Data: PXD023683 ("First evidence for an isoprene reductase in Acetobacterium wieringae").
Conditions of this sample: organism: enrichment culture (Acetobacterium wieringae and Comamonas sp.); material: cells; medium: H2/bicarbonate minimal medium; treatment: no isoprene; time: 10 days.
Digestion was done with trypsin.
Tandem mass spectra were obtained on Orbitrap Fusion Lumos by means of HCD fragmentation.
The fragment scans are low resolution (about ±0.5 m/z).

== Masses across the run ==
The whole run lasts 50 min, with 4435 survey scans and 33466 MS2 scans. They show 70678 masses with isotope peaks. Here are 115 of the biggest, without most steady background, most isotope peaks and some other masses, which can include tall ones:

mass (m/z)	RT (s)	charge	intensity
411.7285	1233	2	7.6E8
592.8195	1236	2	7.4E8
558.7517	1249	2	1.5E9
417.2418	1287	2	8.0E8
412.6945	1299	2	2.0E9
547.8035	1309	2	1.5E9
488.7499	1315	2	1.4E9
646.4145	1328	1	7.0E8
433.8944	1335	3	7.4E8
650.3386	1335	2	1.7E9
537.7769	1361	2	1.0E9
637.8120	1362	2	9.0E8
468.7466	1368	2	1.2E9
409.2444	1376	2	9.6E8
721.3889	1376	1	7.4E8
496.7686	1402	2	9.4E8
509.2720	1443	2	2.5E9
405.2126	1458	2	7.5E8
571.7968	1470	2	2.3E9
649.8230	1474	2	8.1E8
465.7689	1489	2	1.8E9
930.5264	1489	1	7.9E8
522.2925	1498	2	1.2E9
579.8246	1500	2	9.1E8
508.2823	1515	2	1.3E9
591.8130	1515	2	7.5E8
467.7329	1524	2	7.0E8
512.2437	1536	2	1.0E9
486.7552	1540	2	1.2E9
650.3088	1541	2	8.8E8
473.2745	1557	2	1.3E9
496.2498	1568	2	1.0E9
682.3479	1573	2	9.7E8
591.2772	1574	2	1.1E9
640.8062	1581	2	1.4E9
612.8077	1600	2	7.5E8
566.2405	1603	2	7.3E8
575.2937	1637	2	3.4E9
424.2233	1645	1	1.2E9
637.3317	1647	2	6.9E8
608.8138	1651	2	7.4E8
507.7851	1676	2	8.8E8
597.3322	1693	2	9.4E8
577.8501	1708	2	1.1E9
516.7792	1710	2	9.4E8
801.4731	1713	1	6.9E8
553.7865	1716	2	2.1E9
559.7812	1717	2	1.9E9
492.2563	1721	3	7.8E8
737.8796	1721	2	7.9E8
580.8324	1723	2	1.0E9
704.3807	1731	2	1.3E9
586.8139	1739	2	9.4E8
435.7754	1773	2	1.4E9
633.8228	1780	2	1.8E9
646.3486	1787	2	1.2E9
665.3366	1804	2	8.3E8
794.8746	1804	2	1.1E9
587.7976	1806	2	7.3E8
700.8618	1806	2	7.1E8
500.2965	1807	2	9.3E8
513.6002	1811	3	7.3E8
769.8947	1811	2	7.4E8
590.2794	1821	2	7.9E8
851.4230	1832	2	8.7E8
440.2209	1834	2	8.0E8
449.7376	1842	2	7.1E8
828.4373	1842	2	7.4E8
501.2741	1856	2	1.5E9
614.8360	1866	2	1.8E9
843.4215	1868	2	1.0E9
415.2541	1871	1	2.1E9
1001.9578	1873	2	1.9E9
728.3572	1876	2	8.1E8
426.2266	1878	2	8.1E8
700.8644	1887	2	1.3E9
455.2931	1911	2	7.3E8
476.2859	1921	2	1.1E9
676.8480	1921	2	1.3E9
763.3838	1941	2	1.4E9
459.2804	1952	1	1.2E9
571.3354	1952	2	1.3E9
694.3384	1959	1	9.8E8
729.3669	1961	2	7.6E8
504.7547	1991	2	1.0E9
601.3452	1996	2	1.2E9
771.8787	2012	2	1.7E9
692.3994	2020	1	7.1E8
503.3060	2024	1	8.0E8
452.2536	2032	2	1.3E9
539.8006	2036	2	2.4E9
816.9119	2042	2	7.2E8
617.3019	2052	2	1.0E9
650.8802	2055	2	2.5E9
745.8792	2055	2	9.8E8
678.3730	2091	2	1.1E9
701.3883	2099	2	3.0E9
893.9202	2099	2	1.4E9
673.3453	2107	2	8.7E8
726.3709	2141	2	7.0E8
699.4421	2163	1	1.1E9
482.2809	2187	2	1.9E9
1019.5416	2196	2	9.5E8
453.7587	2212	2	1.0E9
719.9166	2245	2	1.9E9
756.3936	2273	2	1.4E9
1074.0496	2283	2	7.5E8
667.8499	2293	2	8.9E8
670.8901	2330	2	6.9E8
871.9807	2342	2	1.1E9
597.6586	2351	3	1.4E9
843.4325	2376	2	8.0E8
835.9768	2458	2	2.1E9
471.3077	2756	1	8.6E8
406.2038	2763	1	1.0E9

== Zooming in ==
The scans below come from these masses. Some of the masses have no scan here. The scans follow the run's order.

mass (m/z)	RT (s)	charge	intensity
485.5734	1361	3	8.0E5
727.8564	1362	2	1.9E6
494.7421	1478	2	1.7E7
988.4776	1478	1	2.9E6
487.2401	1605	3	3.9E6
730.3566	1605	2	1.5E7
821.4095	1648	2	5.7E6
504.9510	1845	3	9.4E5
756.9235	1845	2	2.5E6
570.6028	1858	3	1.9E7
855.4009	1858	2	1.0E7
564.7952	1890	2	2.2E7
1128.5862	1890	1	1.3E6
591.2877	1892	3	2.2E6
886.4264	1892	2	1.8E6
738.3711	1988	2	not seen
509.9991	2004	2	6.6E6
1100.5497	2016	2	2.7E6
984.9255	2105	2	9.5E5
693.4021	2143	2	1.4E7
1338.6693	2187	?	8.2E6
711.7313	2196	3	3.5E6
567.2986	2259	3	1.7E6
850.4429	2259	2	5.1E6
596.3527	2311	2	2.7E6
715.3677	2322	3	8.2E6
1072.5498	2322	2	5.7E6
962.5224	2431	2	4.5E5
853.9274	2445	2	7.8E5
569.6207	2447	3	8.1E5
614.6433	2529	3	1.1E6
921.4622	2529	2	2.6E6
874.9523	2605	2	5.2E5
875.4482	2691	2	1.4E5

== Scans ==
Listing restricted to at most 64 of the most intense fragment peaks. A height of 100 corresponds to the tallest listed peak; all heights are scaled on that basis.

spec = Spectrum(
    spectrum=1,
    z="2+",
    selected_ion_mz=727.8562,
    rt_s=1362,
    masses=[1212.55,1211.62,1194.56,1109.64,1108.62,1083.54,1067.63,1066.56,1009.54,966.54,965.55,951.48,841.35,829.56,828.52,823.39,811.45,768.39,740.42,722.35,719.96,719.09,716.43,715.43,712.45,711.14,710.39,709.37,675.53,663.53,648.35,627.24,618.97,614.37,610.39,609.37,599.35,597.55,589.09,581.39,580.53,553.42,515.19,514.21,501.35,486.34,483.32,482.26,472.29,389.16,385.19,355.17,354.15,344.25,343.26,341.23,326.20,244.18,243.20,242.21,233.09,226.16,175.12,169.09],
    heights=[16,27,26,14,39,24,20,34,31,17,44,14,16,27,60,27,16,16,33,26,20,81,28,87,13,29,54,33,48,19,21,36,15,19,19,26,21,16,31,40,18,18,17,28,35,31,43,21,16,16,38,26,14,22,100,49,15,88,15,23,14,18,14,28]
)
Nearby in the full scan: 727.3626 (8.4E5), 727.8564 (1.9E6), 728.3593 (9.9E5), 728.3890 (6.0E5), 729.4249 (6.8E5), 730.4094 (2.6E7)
Interpreted peaks: 244.18 -> y2, 715.43 -> y6, 719.09 -> prec-H2O++, 828.52 -> y7, 965.55 -> y8, 483.32 -> y8++, 627.24 -> b5, 1066.56 -> y9, 740.42 -> b6, 486.34 -> y4, 716.43 -> y6 isotope, 1211.62 -> b10, 823.39 -> b7-H2O, 829.56 -> y7 isotope, 722.35 -> b6-H2O, 1194.56 -> y10 or b10-NH3, 609.37 -> b5-H2O, 1083.54 -> b9, 599.35 -> a5, 1067.63 -> y9 isotope, 663.53 -> y11++, 614.37 -> y5, 226.16 -> y2-H2O, 966.54 -> y8 isotope, 1212.55 -> b10 isotope, 389.16 -> b3, 811.45 -> y7-NH3, 841.35 -> b7, 472.29 -> b4-H2O, 233.09 -> a2, 951.48 -> b8-H2O
Top hit: EMQTHITQNQPK
Confidence: 99%

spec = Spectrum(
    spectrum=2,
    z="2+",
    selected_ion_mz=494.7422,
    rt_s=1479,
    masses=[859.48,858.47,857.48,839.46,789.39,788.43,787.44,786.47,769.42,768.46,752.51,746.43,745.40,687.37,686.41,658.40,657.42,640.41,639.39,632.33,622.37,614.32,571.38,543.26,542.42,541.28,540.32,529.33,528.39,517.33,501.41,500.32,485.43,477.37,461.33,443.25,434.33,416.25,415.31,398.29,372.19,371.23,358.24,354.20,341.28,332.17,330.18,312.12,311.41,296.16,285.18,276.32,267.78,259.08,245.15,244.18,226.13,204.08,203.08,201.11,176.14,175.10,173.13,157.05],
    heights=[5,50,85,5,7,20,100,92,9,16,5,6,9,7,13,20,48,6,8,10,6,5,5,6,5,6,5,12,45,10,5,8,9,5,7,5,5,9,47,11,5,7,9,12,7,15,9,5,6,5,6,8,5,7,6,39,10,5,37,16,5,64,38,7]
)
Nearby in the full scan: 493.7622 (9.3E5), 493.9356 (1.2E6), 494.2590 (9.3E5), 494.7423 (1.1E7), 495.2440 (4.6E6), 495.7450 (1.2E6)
Interpreted peaks: 786.47 -> y7, 857.48 -> y8, 175.10 -> a2, 858.47 -> y8 isotope, 657.42 -> y6, 415.31 -> y4, 528.39 -> y5, 244.18 -> y2, 203.08 -> b2, 658.40 -> y6 isotope, 768.46 -> y7-H2O, 332.17 -> b3, 529.33 -> y5 isotope, 398.29 -> y4-NH3, 226.13 -> y2-H2O, 358.24 -> y3, 416.25 -> y4 isotope, 745.40 -> b7, 639.39 -> y6-H2O, 341.28 -> y3-NH3, 461.33 -> b4, 839.46 -> y8-H2O, 443.25 -> b4-H2O
Top hit: MAEELGNPK
Confidence: 99%

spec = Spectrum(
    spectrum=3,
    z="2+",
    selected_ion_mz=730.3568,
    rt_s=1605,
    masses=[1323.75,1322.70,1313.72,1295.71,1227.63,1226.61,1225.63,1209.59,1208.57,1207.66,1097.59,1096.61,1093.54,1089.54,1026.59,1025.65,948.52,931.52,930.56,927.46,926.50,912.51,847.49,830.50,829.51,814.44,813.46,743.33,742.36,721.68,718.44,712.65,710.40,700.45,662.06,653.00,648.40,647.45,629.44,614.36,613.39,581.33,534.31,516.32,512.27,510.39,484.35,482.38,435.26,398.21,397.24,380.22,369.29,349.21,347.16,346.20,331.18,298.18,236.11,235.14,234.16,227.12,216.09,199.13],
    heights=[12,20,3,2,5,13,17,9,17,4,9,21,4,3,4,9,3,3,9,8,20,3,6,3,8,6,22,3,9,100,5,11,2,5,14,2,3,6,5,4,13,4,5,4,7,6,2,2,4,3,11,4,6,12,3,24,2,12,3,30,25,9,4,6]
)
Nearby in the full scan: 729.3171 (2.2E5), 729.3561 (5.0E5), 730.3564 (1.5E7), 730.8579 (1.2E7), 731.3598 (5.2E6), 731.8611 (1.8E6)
Interpreted peaks: 721.68 -> prec-H2O++, 235.14 -> b2, 234.16 -> y2, 346.20 -> b3-H2O, 813.46 -> y7, 1096.61 -> y10, 1322.70 -> y12, 926.50 -> y8, 1225.63 -> y11, 1208.57 -> b11-H2O or y11-NH3, 662.06 -> y12++, 613.39 -> y5, 1323.75 -> y12 isotope, 349.21 -> y3, 1097.59 -> y10 isotope, 930.56 -> b9-H2O, 742.36 -> y6, 1025.65 -> y9, 927.46 -> y8 isotope, 829.51 -> b8-H2O, 512.27 -> y4, 847.49 -> b8, 647.45 -> b6, 814.44 -> y7 isotope, 534.31 -> b5, 718.44 -> b7, 700.45 -> b7-H2O, 629.44 -> b6-H2O, 435.26 -> b4, 216.09 -> y2-H2O, 614.36 -> y5 isotope, 516.32 -> b5-H2O, 1093.54 -> b10-H2O, 1026.59 -> y9 isotope, 1207.66 -> y11-H2O, 948.52 -> b9, 743.33 -> y6 isotope, 1313.72 -> b12, 331.18 -> y3-H2O, 1295.71 -> b12-H2O
Top hit: HPEAVIAETYDSK
Confidence: 99%

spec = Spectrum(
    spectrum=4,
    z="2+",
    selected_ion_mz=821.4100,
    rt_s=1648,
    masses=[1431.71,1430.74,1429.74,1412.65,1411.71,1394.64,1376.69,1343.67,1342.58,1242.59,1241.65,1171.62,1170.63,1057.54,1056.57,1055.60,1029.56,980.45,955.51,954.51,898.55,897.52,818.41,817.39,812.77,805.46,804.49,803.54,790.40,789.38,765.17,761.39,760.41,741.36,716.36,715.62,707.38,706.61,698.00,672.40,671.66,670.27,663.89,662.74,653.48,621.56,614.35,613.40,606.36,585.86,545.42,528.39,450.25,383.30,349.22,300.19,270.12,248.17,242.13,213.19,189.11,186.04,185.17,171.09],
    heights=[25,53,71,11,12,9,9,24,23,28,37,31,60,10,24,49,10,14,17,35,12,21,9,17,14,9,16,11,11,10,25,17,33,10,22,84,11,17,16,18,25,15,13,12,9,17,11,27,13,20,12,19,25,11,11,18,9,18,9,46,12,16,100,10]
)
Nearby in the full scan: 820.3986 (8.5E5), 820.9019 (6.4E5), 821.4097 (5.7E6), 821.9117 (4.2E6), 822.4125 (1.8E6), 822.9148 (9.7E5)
Interpreted peaks: 185.17 -> a2, 715.62 -> y13++, 1429.74 -> y13, 1170.63 -> y10, 1430.74 -> y13 isotope, 1055.60 -> y9, 213.19 -> b2, 1241.65 -> y11, 954.51 -> y8, 760.41 -> y6, 1171.62 -> y10 isotope, 1242.59 -> y11 isotope, 613.40 -> y5, 765.17 -> y14++, 450.25 -> y4, 1056.57 -> y9 isotope, 1343.67 -> y12 isotope, 1342.58 -> y12, 897.52 -> y7, 585.86 -> y10++, 528.39 -> y9++, 300.19 -> b3, 248.17 -> y2, 621.56 -> y11++, 761.39 -> y6 isotope, 955.51 -> y8 isotope, 698.00 -> b13++, 898.55 -> y7 isotope, 1411.71 -> y13-H2O, 614.35 -> y5 isotope, 383.30 -> b4-H2O, 349.22 -> y3, 1029.56 -> b10, 1376.69 -> b13-H2O, 1394.64 -> b13
Top hit: LVSTADTGHFYTTTK
Confidence: 99%

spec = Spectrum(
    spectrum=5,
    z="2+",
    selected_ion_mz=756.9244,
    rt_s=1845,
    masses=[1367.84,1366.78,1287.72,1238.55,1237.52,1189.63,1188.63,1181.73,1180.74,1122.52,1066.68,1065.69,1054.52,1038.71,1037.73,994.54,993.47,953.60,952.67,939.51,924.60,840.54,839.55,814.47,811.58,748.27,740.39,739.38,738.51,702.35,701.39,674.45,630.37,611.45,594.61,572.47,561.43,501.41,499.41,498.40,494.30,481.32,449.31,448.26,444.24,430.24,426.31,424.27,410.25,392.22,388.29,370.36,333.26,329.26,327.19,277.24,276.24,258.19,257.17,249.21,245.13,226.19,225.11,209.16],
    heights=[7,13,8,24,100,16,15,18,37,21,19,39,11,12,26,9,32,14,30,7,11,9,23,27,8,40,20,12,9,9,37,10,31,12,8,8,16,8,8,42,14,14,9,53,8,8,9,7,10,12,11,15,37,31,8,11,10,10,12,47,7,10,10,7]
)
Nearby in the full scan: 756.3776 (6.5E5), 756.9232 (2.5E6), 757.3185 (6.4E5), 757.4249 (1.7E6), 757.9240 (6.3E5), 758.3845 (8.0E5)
Interpreted peaks: 448.26 -> y4, 498.40 -> b4, 748.27 -> prec-H2O++, 1065.69 -> b10, 333.26 -> y3, 1180.74 -> b11, 952.67 -> b9, 1037.73 -> a10, 839.55 -> b8, 740.39 -> b7, 1066.68 -> b10 isotope, 1181.73 -> b11 isotope, 561.43 -> y5, 481.32 -> b4-NH3, 953.60 -> b9 isotope, 1366.78 -> b13, 924.60 -> a9, 276.24 -> y2, 674.45 -> y6, 840.54 -> b8 isotope, 449.31 -> y4 isotope, 811.58 -> a8, 499.41 -> b4 isotope, 444.24 -> y9++, 430.24 -> y4-H2O, 1367.84 -> b13 isotope
Top hit: RLIDQGGVLLN[+0.9840]GEK
Confidence: 99%

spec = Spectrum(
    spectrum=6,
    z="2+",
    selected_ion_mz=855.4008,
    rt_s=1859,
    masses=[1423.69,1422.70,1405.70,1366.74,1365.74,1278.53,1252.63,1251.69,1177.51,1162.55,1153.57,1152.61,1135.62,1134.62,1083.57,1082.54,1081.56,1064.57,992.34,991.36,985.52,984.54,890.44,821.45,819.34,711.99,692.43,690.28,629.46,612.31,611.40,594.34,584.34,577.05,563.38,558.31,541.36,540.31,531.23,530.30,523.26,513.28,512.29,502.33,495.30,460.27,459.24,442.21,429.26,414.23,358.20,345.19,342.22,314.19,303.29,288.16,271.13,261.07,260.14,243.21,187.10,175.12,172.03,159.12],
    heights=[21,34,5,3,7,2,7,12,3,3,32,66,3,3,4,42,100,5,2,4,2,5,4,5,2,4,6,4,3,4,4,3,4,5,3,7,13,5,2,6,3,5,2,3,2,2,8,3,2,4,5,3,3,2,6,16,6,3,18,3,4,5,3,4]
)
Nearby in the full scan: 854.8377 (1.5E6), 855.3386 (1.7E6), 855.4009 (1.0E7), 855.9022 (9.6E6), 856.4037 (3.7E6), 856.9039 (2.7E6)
Interpreted peaks: 1081.56 -> y8, 1152.61 -> y9, 1082.54 -> y8 isotope, 1422.70 -> y12, 1153.57 -> y9 isotope, 1423.69 -> y12 isotope, 260.14 -> a2, 288.16 -> b2, 541.36 -> b5-NH3 or y8++, 1251.69 -> y10, 459.24 -> b4, 558.31 -> b5, 1365.74 -> y11, 1252.63 -> y10 isotope, 530.30 -> a5, 692.43 -> y5, 303.29 -> y2, 821.45 -> y6, 1405.70 -> y12-NH3, 1064.57 -> y8-NH3, 175.12 -> y1, 540.31 -> b5-H2O, 984.54 -> y7, 611.40 -> b6-H2O, 414.23 -> y3-H2O, 711.99 -> y12++, 159.12 -> immonium W, 345.19 -> b3, 629.46 -> b6, 442.21 -> b4-NH3, 1366.74 -> y11 isotope, 563.38 -> y4, 1135.62 -> y9-NH3, 1134.62 -> y9-H2O, 985.52 -> y7 isotope, 460.27 -> b4 isotope, 1278.53 -> b11
Top hit: TWGNVAPYEEMEKR
Confidence: 99%

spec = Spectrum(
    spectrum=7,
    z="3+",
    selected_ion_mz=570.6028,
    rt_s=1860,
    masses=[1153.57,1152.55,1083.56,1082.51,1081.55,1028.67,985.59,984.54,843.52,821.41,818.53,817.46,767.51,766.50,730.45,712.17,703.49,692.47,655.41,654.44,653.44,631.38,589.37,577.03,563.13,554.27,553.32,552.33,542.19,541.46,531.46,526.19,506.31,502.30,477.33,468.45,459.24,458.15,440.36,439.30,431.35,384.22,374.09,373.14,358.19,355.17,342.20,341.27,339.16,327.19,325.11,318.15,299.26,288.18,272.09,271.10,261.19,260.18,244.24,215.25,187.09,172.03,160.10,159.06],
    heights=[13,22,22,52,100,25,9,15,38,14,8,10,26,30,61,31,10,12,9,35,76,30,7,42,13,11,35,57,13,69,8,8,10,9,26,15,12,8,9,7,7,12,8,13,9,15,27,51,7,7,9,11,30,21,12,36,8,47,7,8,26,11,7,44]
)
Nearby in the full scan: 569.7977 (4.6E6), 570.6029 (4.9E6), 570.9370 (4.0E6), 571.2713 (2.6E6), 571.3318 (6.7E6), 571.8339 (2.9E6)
Same neutral mass as scan 6, in a different charge state and at about the same time. Shared peaks include scan 6's b4, y4, y5, y6, y7, y8, y9 and y12++.
Interpreted peaks: 1081.55 -> y8, 541.46 -> y8++, 1082.51 -> y8 isotope, 260.18 -> a2, 159.06 -> immonium W, 577.03 -> y9++, 712.17 -> y12++, 1152.55 -> y9, 288.18 -> b2, 984.54 -> y7, 821.41 -> y6, 1153.57 -> y9 isotope, 563.13 -> y4, 459.24 -> b4, 692.47 -> y5, 985.59 -> y7 isotope, 431.35 -> a4, 327.19 -> b3-H2O
Top hit: TWGNVAPYEEMEKR
Confidence: 99%

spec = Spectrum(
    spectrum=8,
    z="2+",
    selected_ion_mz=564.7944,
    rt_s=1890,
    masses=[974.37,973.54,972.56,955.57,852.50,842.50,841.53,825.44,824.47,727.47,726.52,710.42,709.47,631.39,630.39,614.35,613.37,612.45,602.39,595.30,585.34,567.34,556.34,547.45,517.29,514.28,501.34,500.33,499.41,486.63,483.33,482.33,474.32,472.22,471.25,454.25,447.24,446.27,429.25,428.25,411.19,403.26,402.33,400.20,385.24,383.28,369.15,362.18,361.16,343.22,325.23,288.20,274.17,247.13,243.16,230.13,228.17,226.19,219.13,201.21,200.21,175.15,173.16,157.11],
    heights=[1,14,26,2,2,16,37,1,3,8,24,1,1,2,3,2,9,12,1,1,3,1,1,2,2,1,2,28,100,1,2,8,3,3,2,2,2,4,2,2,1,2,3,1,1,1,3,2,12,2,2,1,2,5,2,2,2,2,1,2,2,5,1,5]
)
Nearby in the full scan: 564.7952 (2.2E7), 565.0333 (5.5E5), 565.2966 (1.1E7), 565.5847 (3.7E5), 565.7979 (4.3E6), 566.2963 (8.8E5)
Interpreted peaks: 499.41 -> y4, 841.53 -> y7, 500.33 -> y4 isotope, 972.56 -> y8, 726.52 -> y6, 842.50 -> y7 isotope, 973.54 -> y8 isotope, 612.45 -> y5, 482.33 -> y4-NH3, 175.15 -> y1, 630.39 -> b6, 824.47 -> y7-NH3, 402.33 -> y3, 403.26 -> b4, 483.33 -> y4-NH3 isotope, 631.39 -> b6 isotope, 825.44 -> y7-NH3 isotope
Top hit: GVMDNIPQVR
Confidence: 99%

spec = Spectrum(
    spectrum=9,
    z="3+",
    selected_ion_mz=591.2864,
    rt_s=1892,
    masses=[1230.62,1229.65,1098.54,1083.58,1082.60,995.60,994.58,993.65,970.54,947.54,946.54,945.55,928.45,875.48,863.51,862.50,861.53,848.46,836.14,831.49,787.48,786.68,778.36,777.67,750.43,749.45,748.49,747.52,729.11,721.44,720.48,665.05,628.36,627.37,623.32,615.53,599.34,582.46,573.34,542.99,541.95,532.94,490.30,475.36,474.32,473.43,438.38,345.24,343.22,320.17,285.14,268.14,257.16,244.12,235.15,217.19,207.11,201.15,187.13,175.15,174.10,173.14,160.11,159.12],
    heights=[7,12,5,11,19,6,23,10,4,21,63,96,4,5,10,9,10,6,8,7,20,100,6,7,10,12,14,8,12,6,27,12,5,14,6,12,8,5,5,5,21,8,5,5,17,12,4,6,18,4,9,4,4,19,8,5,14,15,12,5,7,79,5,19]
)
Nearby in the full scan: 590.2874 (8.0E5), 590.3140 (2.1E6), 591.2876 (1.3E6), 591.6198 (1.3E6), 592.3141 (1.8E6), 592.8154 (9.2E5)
Interpreted peaks: 786.68 -> y13++, 945.55 -> y8, 173.14 -> a2 or y3++, 946.54 -> y8 isotope, 720.48 -> y6, 541.95 -> y9++, 1082.60 -> y9, 474.32 -> y4, 201.15 -> b2, 615.53 -> y10++, 473.43 -> y8++, 1229.65 -> y10, 665.05 -> y11++, 729.11 -> y12++, 1083.58 -> y9 isotope, 532.94 -> y9-H2O++, 836.14 -> y14++, 1230.62 -> y10 isotope, 831.49 -> y7-NH3, 345.24 -> y3, 848.46 -> y7, 721.44 -> y6 isotope, 475.36 -> y4 isotope, 928.45 -> y8-NH3
Top hit: TVDQVFHPQMDEGLR
Confidence: 99%

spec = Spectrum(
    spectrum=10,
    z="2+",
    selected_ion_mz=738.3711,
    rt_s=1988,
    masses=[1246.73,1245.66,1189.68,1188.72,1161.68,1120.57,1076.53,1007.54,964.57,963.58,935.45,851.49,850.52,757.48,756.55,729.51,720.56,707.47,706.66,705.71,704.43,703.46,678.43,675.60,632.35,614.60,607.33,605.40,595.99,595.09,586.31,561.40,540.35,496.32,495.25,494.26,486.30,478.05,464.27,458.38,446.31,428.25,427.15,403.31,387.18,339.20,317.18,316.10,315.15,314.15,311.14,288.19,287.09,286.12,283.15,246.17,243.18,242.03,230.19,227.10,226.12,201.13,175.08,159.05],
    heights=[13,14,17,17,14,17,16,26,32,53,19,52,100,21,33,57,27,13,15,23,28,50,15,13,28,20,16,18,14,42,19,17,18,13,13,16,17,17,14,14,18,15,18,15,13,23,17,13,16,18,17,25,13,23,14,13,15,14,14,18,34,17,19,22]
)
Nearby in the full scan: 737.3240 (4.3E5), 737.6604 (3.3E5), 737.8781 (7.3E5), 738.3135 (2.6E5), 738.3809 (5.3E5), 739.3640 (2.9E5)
Interpreted peaks: 850.52 -> y8, 729.51 -> prec-H2O++, 963.58 -> y9, 851.49 -> y8 isotope, 703.46 -> y7, 964.57 -> y9 isotope, 632.35 -> y6, 704.43 -> y7 isotope, 159.05 -> b2, 446.31 -> y4, 317.18 -> y3, 561.40 -> y5, 1189.68 -> y11, 230.19 -> b3, 246.17 -> y2, 1246.73 -> y12
Top hit: TGAGPQ[+0.9840]IFAADEAVK
Confidence: 85%
Close rivals: something else [15%]

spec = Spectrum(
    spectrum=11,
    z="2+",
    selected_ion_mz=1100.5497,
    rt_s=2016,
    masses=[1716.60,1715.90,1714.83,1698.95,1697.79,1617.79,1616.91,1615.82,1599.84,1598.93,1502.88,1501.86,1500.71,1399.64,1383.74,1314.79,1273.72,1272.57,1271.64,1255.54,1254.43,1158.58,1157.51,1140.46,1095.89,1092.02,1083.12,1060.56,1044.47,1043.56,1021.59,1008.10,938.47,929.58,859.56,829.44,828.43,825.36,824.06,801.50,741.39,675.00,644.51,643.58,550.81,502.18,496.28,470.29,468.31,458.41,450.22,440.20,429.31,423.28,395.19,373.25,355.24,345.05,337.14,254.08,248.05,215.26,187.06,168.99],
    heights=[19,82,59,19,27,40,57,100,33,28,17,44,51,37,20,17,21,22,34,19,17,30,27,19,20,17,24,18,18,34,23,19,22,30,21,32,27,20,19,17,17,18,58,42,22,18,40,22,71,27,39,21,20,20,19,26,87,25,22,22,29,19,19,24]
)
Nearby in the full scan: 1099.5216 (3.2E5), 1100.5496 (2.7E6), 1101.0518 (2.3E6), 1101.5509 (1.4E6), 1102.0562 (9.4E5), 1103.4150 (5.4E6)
Interpreted peaks: 1615.82 -> y14, 355.24 -> b4-H2O, 468.31 -> b5-H2O, 1714.83 -> y15, 1616.91 -> y14 isotope, 1500.71 -> y13, 1501.86 -> y13 isotope, 496.28 -> y4, 1399.64 -> y12, 1043.56 -> y9 or b10, 1271.64 -> y11, 929.58 -> y8 or b9, 248.05 -> y2, 1157.51 -> y10 or b11, 458.41 -> a5, 1697.79 -> y15-NH3, 828.43 -> y7, 373.25 -> b4, 1272.57 -> y11 isotope, 254.08 -> b3-H2O, 395.19 -> y3, 1140.46 -> y10-NH3 or b11-NH3, 1698.95 -> y15-NH3 isotope, 801.50 -> b8
Top hit: LGTTIVDTQNNNTGQFTFTK
Confidence: 99%

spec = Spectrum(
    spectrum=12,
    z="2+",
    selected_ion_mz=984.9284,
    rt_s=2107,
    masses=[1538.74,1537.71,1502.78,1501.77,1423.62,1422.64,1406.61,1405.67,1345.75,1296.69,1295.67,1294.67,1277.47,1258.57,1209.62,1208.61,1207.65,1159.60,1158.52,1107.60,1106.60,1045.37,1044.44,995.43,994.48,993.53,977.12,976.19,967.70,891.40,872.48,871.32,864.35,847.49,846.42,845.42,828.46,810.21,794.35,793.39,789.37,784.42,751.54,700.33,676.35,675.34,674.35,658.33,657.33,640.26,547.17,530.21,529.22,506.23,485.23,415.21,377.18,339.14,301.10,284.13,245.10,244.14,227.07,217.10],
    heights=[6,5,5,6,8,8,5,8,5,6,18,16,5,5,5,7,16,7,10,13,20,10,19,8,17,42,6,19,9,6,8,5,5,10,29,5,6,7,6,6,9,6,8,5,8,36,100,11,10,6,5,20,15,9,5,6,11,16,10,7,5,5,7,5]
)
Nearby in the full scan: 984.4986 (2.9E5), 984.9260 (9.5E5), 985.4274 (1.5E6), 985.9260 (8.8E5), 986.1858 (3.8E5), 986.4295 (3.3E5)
Interpreted peaks: 674.35 -> y6, 993.53 -> y9, 846.42 -> y8, 530.21 -> b5-NH3, 1106.60 -> y10, 976.19 -> prec-H2O++, 1295.67 -> b12, 994.48 -> y9 isotope, 1294.67 -> y12, 1207.65 -> y11, 529.22 -> b5-H2O, 1107.60 -> y10 isotope, 658.33 -> b6-NH3, 377.18 -> y3, 847.49 -> y8 isotope, 657.33 -> y6-NH3 or b6-H2O, 301.10 -> b3, 506.23 -> y4, 789.37 -> y7, 1422.64 -> y13, 1405.67 -> y13-NH3, 1423.62 -> y13 isotope, 1208.61 -> y11 isotope, 284.13 -> b3-NH3, 828.46 -> y8-H2O, 415.21 -> b4-NH3, 1538.74 -> y14 isotope, 1296.69 -> b12 isotope, 547.17 -> b5, 1277.47 -> b12-H2O, 845.42 -> b8-H2O, 1537.71 -> y14, 1406.61 -> y13-NH3 isotope
Top hit: QGDMDQSTIFGDPAEMAR
Confidence: 98%

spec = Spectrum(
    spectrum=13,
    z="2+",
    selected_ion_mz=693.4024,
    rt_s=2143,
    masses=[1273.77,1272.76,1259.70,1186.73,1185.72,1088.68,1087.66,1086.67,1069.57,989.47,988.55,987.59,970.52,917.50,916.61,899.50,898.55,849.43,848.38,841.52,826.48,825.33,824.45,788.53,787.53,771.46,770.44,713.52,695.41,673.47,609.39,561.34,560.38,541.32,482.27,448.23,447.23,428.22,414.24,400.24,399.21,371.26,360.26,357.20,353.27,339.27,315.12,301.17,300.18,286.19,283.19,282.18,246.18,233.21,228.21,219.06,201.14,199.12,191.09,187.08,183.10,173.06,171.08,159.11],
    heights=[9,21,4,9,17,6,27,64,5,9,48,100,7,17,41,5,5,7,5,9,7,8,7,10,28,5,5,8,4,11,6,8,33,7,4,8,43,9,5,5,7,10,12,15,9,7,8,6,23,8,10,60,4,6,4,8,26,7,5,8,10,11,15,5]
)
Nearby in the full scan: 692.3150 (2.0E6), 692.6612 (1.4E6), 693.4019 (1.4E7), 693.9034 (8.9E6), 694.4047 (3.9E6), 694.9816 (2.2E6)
Interpreted peaks: 987.59 -> y9, 1086.67 -> y10, 282.18 -> b3-H2O, 988.55 -> y9 isotope, 447.23 -> y4, 916.61 -> y8, 560.38 -> y5, 787.53 -> y7, 1087.66 -> y10 isotope, 201.14 -> b2, 300.18 -> b3, 1272.76 -> y12, 1185.72 -> y11, 917.50 -> y8 isotope, 360.26 -> y3, 173.06 -> a2, 673.47 -> y6, 788.53 -> y7 isotope, 371.26 -> a4, 183.10 -> b2-H2O, 1186.73 -> y11 isotope, 1273.77 -> y12 isotope, 561.34 -> y5 isotope, 713.52 -> b7, 448.23 -> y4 isotope, 399.21 -> b4, 826.48 -> b8, 970.52 -> y9-NH3, 899.50 -> y8-NH3, 1069.57 -> y10-NH3, 898.55 -> y8-H2O, 770.44 -> y7-NH3, 695.41 -> b7-H2O, 246.18 -> y2, 228.21 -> y2-H2O
Top hit: ISVVAENIISNVK
Confidence: 99%

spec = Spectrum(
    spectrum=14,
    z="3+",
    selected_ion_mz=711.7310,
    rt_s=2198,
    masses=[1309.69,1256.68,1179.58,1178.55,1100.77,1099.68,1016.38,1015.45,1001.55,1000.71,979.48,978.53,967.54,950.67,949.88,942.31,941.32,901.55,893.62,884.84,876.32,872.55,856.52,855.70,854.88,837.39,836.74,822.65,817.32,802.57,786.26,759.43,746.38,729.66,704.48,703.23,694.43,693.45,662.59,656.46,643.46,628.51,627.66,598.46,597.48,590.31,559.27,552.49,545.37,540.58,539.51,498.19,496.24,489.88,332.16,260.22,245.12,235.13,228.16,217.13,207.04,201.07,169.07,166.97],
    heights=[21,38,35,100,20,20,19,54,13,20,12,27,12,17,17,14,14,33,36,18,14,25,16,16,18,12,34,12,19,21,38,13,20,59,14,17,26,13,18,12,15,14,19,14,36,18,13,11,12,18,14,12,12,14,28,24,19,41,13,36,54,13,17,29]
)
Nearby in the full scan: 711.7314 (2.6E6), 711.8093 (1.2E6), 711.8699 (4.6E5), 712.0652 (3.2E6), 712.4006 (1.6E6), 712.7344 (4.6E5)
Interpreted peaks: 729.66 -> y14++, 207.04 -> a2, 235.13 -> b2, 786.26 -> y15++, 217.13 -> b2-H2O, 893.62 -> y17++, 836.74 -> y16++, 901.55 -> y8, 260.22 -> y2, 802.57 -> y7, 1099.68 -> y10, 1000.71 -> y9, 643.46 -> y12++, 1001.55 -> y9 isotope, 559.27 -> y5, 545.37 -> b5-H2O
Top hit: AYLNTLGDSVVVVKDDAIIK
Confidence: 99%

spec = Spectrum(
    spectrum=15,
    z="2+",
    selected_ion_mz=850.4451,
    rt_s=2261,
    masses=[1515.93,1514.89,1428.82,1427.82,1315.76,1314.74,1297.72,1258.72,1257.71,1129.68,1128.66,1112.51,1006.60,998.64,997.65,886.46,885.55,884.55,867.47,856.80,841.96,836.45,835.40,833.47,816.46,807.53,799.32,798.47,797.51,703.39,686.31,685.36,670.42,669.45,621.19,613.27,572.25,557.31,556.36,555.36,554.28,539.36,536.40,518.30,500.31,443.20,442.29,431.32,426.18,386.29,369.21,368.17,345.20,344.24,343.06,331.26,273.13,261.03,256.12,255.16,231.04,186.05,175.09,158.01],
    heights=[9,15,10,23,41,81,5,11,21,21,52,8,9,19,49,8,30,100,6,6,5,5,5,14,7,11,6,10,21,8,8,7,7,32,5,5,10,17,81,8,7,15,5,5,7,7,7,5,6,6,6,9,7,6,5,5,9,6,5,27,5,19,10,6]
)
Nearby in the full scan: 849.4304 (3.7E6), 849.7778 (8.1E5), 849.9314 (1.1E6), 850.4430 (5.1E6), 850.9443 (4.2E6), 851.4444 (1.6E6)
Interpreted peaks: 884.55 -> y8, 556.36 -> y5, 1314.74 -> y12, 1128.66 -> y10, 997.65 -> y9, 1315.76 -> y12 isotope, 669.45 -> y6, 885.55 -> y8 isotope, 255.16 -> b3-H2O, 1427.82 -> y13, 1129.68 -> y10 isotope, 797.51 -> y7, 1257.71 -> y11, 186.05 -> b2, 998.64 -> y9 isotope, 557.31 -> y5 isotope, 1514.89 -> y14, 539.36 -> y5-NH3, 1258.72 -> y11 isotope, 572.25 -> b6, 1428.82 -> y13 isotope, 175.09 -> y1, 1515.93 -> y14 isotope, 273.13 -> b3, 368.17 -> b4-H2O, 703.39 -> b7, 686.31 -> b7-NH3, 555.36 -> b6-NH3, 443.20 -> b5, 685.36 -> b7-H2O, 554.28 -> b6-H2O, 442.29 -> y4-NH3, 670.42 -> y6 isotope, 816.46 -> b8, 386.29 -> b4, 426.18 -> b5-NH3, 867.47 -> y8-NH3, 331.26 -> y3, 1297.72 -> y12-NH3
Top hit: NASLGEMISQLPQGVR
Confidence: 99%

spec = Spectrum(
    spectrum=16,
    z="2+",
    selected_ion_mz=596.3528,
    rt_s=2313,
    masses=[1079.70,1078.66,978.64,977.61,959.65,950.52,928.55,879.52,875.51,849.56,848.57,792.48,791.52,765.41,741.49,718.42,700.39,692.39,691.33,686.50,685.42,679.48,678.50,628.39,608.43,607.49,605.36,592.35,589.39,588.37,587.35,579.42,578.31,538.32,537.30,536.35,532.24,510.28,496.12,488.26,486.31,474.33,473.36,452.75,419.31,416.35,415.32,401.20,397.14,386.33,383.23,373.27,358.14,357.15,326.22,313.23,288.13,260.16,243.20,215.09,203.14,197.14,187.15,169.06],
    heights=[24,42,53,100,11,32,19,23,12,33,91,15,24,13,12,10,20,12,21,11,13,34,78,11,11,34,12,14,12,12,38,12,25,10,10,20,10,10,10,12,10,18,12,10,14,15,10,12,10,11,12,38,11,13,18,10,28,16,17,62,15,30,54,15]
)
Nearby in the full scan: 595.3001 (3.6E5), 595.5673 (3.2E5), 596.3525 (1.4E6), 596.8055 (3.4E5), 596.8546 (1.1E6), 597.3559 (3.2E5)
Interpreted peaks: 977.61 -> y9, 848.57 -> y8, 678.50 -> y6, 215.09 -> b2, 187.15 -> a2, 978.64 -> y9 isotope, 1078.66 -> y10, 587.35 -> prec-H2O++, 373.27 -> y3, 679.48 -> y6 isotope, 607.49 -> y5, 849.56 -> y8 isotope, 197.14 -> b2-H2O, 1079.70 -> y10 isotope, 791.52 -> y7, 536.35 -> y4, 326.22 -> b3-H2O, 243.20 -> y2-NH3, 260.16 -> y2, 792.48 -> y7 isotope, 383.23 -> b4-H2O, 401.20 -> b4, 608.43 -> y5 isotope, 628.39 -> a7, 486.31 -> a5
Top hit: LTEGIAAYLLK
Confidence: 99%

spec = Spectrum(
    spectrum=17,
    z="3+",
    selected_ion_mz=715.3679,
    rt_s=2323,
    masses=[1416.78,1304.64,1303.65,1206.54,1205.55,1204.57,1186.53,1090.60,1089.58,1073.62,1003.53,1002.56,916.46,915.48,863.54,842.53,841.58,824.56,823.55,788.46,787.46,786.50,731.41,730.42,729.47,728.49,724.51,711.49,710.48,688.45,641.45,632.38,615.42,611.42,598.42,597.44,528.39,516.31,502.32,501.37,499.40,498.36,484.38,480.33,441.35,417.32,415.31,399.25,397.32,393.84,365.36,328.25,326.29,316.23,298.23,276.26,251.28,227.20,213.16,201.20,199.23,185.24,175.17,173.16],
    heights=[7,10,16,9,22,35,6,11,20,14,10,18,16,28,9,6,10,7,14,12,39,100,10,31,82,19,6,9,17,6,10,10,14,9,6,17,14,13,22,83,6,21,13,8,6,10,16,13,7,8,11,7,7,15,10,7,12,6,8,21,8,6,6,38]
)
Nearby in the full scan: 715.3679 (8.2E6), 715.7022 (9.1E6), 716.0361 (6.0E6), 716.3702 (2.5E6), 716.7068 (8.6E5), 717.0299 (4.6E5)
Interpreted peaks: 786.50 -> y7, 501.37 -> y4, 729.47 -> y6, 787.46 -> y7 isotope, 173.16 -> a2, 1204.57 -> y11, 730.42 -> y6 isotope, 915.48 -> y8, 1205.55 -> y11 isotope, 502.32 -> y4 isotope, 201.20 -> b2, 498.36 -> b5-H2O, 1089.58 -> y10, 728.49 -> b7, 1002.56 -> y9, 710.48 -> b7-H2O, 597.44 -> b6-H2O, 916.46 -> y8 isotope, 1303.65 -> y12, 316.23 -> b3, 823.55 -> b8-H2O, 615.42 -> b6 or b12++, 528.39 -> b10++, 399.25 -> b4-H2O, 516.31 -> b5, 484.38 -> y4-NH3, 251.28 -> y4++, 1090.60 -> y10 isotope, 365.36 -> y6++, 632.38 -> y5, 298.23 -> b3-H2O, 1304.64 -> y12 isotope, 1003.53 -> y9 isotope, 841.58 -> b8, 417.32 -> b4, 393.84 -> y7++, 1416.78 -> y13, 276.26 -> y2, 824.56 -> b8-H2O isotope, 499.40 -> b5-H2O isotope, 175.17 -> y1, 1186.53 -> y11-H2O, 842.53 -> b8 isotope, 598.42 -> b6-H2O isotope
Top hit: TVDTVVLLVDSSEGPMPQTR
Confidence: 99%

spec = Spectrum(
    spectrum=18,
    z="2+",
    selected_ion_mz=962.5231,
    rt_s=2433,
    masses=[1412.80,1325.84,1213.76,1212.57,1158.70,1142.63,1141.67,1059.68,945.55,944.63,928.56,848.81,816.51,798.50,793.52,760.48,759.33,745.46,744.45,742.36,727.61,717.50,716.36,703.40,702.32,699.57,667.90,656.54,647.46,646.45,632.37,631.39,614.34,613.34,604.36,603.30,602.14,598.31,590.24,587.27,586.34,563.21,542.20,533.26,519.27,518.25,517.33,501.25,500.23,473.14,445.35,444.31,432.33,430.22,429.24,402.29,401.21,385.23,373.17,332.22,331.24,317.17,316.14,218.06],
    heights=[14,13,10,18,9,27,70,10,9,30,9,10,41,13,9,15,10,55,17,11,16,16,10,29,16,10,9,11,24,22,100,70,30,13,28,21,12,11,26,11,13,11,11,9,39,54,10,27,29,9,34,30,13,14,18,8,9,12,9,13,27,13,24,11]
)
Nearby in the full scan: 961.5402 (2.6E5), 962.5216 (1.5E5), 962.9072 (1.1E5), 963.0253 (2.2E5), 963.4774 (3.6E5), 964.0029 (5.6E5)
Interpreted peaks: 1141.67 -> y11, 604.36 -> y6, 1142.63 -> y11 isotope, 1212.57 -> y12, 717.50 -> y7, 1412.80 -> y14, 432.33 -> y4, 1325.84 -> y13, 586.34 -> y6-H2O, 1213.76 -> y12 isotope
Top hit: GILDLSLAPTPEIGDSVAR
Confidence: 85%
Close rivals: something else [15%]

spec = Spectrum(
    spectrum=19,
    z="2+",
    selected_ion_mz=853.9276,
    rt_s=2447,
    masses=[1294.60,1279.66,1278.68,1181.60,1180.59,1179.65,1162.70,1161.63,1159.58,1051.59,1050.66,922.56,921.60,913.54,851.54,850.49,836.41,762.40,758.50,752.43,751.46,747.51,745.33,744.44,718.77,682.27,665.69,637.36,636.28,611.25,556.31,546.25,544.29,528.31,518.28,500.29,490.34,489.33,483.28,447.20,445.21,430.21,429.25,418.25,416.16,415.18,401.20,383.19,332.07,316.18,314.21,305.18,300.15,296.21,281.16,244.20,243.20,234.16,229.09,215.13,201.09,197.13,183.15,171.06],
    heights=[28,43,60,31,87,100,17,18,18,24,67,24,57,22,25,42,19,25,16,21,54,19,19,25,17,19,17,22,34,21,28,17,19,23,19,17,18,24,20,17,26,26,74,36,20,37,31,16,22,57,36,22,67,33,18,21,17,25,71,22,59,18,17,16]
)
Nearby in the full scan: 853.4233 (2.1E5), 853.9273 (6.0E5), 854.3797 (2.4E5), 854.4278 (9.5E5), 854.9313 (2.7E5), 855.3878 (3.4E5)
Interpreted peaks: 1179.65 -> y11, 1180.59 -> y11 isotope, 429.25 -> b4, 229.09 -> b2, 300.15 -> b3, 1050.66 -> y10, 1278.68 -> y12, 201.09 -> a2, 921.60 -> y9, 751.46 -> y7, 1279.66 -> y12 isotope, 850.49 -> y8, 418.25 -> y4, 636.28 -> y6, 430.21 -> b4 isotope, 234.16 -> y2, 851.54 -> y8 isotope, 922.56 -> y9 isotope, 1051.59 -> y10 isotope, 489.33 -> y5, 528.31 -> b5, 305.18 -> y3, 752.43 -> y7 isotope, 1161.63 -> y11-H2O, 500.29 -> a5
Top hit: IDAEVEEAVDFALASK
Confidence: 99%

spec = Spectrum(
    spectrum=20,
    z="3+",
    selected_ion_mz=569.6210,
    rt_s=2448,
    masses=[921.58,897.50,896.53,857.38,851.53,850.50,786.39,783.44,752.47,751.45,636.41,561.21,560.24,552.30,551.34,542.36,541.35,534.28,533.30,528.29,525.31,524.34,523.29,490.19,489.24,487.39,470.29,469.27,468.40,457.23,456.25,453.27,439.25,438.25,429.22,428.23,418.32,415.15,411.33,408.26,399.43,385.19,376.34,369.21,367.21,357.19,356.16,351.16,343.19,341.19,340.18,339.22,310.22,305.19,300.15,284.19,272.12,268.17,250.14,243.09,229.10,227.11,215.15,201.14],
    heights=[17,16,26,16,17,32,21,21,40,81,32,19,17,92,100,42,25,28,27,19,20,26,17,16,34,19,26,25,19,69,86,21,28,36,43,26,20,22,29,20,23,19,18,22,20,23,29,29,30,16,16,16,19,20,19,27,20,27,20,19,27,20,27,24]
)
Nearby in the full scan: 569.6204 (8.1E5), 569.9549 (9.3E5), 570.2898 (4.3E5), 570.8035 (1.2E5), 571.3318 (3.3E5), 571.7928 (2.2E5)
Same neutral mass as scan 19, in a different charge state and at about the same time. Recurring here: that scan's b5, y3, y4, y5, y6, y7, y8 and y9.
Interpreted peaks: 751.45 -> y7, 429.22 -> b4 or b8++, 752.47 -> y7 isotope, 489.24 -> y5, 636.41 -> y6, 850.50 -> y8, 229.10 -> b2, 201.14 -> a2, 786.39 -> b7, 418.32 -> y4, 305.19 -> y3, 528.29 -> b5, 300.15 -> b3, 376.34 -> y7++, 921.58 -> y9, 851.53 -> y8 isotope, 857.38 -> b8
Top hit: IDAEVEEAVDFALASK
Confidence: 99%

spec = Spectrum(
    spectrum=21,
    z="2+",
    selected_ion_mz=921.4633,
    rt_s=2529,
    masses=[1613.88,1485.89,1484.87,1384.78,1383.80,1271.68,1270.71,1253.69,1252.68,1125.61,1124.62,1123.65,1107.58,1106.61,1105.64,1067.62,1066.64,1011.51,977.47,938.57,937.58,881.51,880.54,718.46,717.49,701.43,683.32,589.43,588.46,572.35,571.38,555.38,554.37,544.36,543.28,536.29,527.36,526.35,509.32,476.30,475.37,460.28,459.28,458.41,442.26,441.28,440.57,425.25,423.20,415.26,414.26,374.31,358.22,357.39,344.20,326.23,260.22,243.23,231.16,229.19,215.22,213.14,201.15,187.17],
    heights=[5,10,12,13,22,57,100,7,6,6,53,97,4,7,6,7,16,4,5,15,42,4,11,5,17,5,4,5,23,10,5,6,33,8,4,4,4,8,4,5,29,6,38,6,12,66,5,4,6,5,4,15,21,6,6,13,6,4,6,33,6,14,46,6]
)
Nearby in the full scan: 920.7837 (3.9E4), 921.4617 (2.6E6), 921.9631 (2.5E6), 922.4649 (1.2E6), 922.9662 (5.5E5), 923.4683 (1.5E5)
Interpreted peaks: 1270.71 -> y11, 1123.65 -> y10, 441.28 -> b4-H2O, 1271.68 -> y11 isotope, 1124.62 -> y10 isotope, 201.15 -> a2, 937.58 -> y8, 459.28 -> b4, 229.19 -> b2, 554.37 -> b5-H2O, 475.37 -> y4, 588.46 -> y5, 1383.80 -> y12, 358.22 -> b3, 717.49 -> y6, 1066.64 -> y9, 938.57 -> y8 isotope, 374.31 -> y3, 1384.78 -> y12 isotope, 1484.87 -> y13, 442.26 -> b4-H2O isotope, 880.54 -> y7, 1485.89 -> y13 isotope, 572.35 -> b5, 544.36 -> a5, 1067.62 -> y9 isotope, 1106.61 -> y10-NH3, 1253.69 -> y11-NH3, 1125.61 -> b10, 1105.64 -> y10-H2O, 357.39 -> y3-NH3, 460.28 -> b4 isotope, 458.41 -> y4-NH3, 260.22 -> y2, 1252.68 -> y11-H2O, 589.43 -> y5 isotope, 718.46 -> y6 isotope, 571.38 -> y5-NH3, 1613.88 -> y14, 476.30 -> y4 isotope, 701.43 -> b6-H2O, 881.51 -> y7 isotope, 243.23 -> y2-NH3
Top hit: DIETLFGEGYELTNIK
Confidence: 99%

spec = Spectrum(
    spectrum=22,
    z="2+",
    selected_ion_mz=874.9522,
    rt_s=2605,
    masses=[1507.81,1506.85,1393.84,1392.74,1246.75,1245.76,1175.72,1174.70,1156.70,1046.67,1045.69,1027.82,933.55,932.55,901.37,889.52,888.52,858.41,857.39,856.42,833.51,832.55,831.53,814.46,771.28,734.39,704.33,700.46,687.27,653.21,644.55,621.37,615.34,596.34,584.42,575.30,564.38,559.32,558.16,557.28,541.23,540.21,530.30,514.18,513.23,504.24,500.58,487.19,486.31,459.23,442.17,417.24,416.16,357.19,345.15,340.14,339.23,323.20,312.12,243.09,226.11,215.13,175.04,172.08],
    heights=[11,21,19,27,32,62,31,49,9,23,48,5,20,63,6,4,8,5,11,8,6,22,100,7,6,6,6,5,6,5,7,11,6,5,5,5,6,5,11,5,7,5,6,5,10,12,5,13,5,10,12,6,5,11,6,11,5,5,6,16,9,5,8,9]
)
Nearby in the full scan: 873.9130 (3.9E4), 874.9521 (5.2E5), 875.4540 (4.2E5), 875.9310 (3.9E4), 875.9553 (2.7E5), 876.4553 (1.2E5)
Interpreted peaks: 831.53 -> y7, 932.55 -> y8, 1245.76 -> y11, 1174.70 -> y10, 1045.69 -> y9, 1246.75 -> y11 isotope, 1175.72 -> y10 isotope, 1392.74 -> y12, 1046.67 -> y9 isotope, 832.55 -> y7 isotope, 1506.85 -> y13, 933.55 -> y8 isotope, 1393.84 -> y12 isotope, 243.09 -> b3, 487.19 -> b5-NH3, 504.24 -> b5, 1507.81 -> y13 isotope, 621.37 -> y5, 558.16 -> b6-NH3, 340.14 -> b4-NH3, 357.19 -> b4, 172.08 -> b2, 226.11 -> b3-NH3, 1156.70 -> y10-H2O, 175.04 -> y1, 814.46 -> y7-NH3, 564.38 -> y4, 704.33 -> b7, 417.24 -> y3, 687.27 -> b7-NH3, 734.39 -> y6, 901.37 -> b9-NH3, 575.30 -> b6, 557.28 -> b6-H2O, 486.31 -> b5-H2O, 559.32 -> b6-NH3 isotope, 339.23 -> b4-H2O, 215.13 -> a3
Top hit: NGANFAELTPLGFLER
Confidence: 99%

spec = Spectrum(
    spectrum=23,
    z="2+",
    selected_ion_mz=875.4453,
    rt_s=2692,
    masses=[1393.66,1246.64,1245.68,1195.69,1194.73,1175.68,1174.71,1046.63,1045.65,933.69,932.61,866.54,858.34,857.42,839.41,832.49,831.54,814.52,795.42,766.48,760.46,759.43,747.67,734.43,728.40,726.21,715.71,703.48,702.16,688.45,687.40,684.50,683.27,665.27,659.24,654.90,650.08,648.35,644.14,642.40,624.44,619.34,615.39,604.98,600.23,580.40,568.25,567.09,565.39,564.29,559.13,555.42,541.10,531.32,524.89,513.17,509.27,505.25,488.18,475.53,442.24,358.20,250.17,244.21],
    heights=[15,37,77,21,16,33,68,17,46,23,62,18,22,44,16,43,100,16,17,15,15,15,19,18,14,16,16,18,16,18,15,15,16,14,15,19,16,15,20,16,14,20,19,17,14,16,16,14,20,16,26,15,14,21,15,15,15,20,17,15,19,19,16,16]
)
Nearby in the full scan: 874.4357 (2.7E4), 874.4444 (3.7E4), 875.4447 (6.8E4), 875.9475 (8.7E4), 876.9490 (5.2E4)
Against scan 22, the neutral mass is about 0.99 Da heavier. Shared peaks include scan 22's y4, y6, y7, y8, y9, y10 and y11.
Interpreted peaks: 831.54 -> y7, 1245.68 -> y11, 1174.71 -> y10, 932.61 -> y8, 1045.65 -> y9, 832.49 -> y7 isotope, 1246.64 -> y11 isotope, 1175.68 -> y10 isotope, 933.69 -> y8 isotope, 505.25 -> b5, 358.20 -> b4, 866.54 -> prec-H2O++, 734.43 -> y6, 1046.63 -> y9 isotope, 488.18 -> b5-NH3, 244.21 -> b3, 814.52 -> y7-NH3, 564.29 -> y4, 687.40 -> b7-H2O
Top hit: N[+0.9840]GANFAELTPLGFLER
Confidence: 65%
Close rivals: NGAN[+0.9840]FAELTPLGFLER [25%]; something else [10%]
These differ only in where the modification sits.

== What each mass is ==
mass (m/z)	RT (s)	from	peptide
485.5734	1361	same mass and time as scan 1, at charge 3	EMQTHITQNQPK
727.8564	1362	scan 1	EMQTHITQNQPK
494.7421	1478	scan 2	MAEELGNPK
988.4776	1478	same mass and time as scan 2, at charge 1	MAEELGNPK
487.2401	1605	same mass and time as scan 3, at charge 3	HPEAVIAETYDSK
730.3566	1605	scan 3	HPEAVIAETYDSK
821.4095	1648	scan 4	LVSTADTGHFYTTTK
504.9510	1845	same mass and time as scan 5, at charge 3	RLIDQGGVLLN[+0.9840]GEK
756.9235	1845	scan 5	RLIDQGGVLLN[+0.9840]GEK
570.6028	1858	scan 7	TWGNVAPYEEMEKR
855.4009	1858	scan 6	TWGNVAPYEEMEKR
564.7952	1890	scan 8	GVMDNIPQVR
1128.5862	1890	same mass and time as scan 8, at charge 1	GVMDNIPQVR
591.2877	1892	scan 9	TVDQVFHPQMDEGLR
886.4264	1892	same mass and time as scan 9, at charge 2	TVDQVFHPQMDEGLR
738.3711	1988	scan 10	TGAGPQ[+0.9840]IFAADEAVK
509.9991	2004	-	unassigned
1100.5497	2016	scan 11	LGTTIVDTQNNNTGQFTFTK
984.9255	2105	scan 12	QGDMDQSTIFGDPAEMAR
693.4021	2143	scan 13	ISVVAENIISNVK
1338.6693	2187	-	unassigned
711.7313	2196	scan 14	AYLNTLGDSVVVVKDDAIIK
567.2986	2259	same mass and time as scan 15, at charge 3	NASLGEMISQLPQGVR
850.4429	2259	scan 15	NASLGEMISQLPQGVR
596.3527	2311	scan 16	LTEGIAAYLLK
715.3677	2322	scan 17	TVDTVVLLVDSSEGPMPQTR
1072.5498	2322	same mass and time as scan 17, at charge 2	TVDTVVLLVDSSEGPMPQTR
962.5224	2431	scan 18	GILDLSLAPTPEIGDSVAR
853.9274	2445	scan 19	IDAEVEEAVDFALASK
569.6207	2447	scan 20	IDAEVEEAVDFALASK
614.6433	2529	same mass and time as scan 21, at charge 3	DIETLFGEGYELTNIK
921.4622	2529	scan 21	DIETLFGEGYELTNIK
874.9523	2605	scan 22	NGANFAELTPLGFLER
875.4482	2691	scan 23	N[+0.9840]GANFAELTPLGFLER (site uncertain)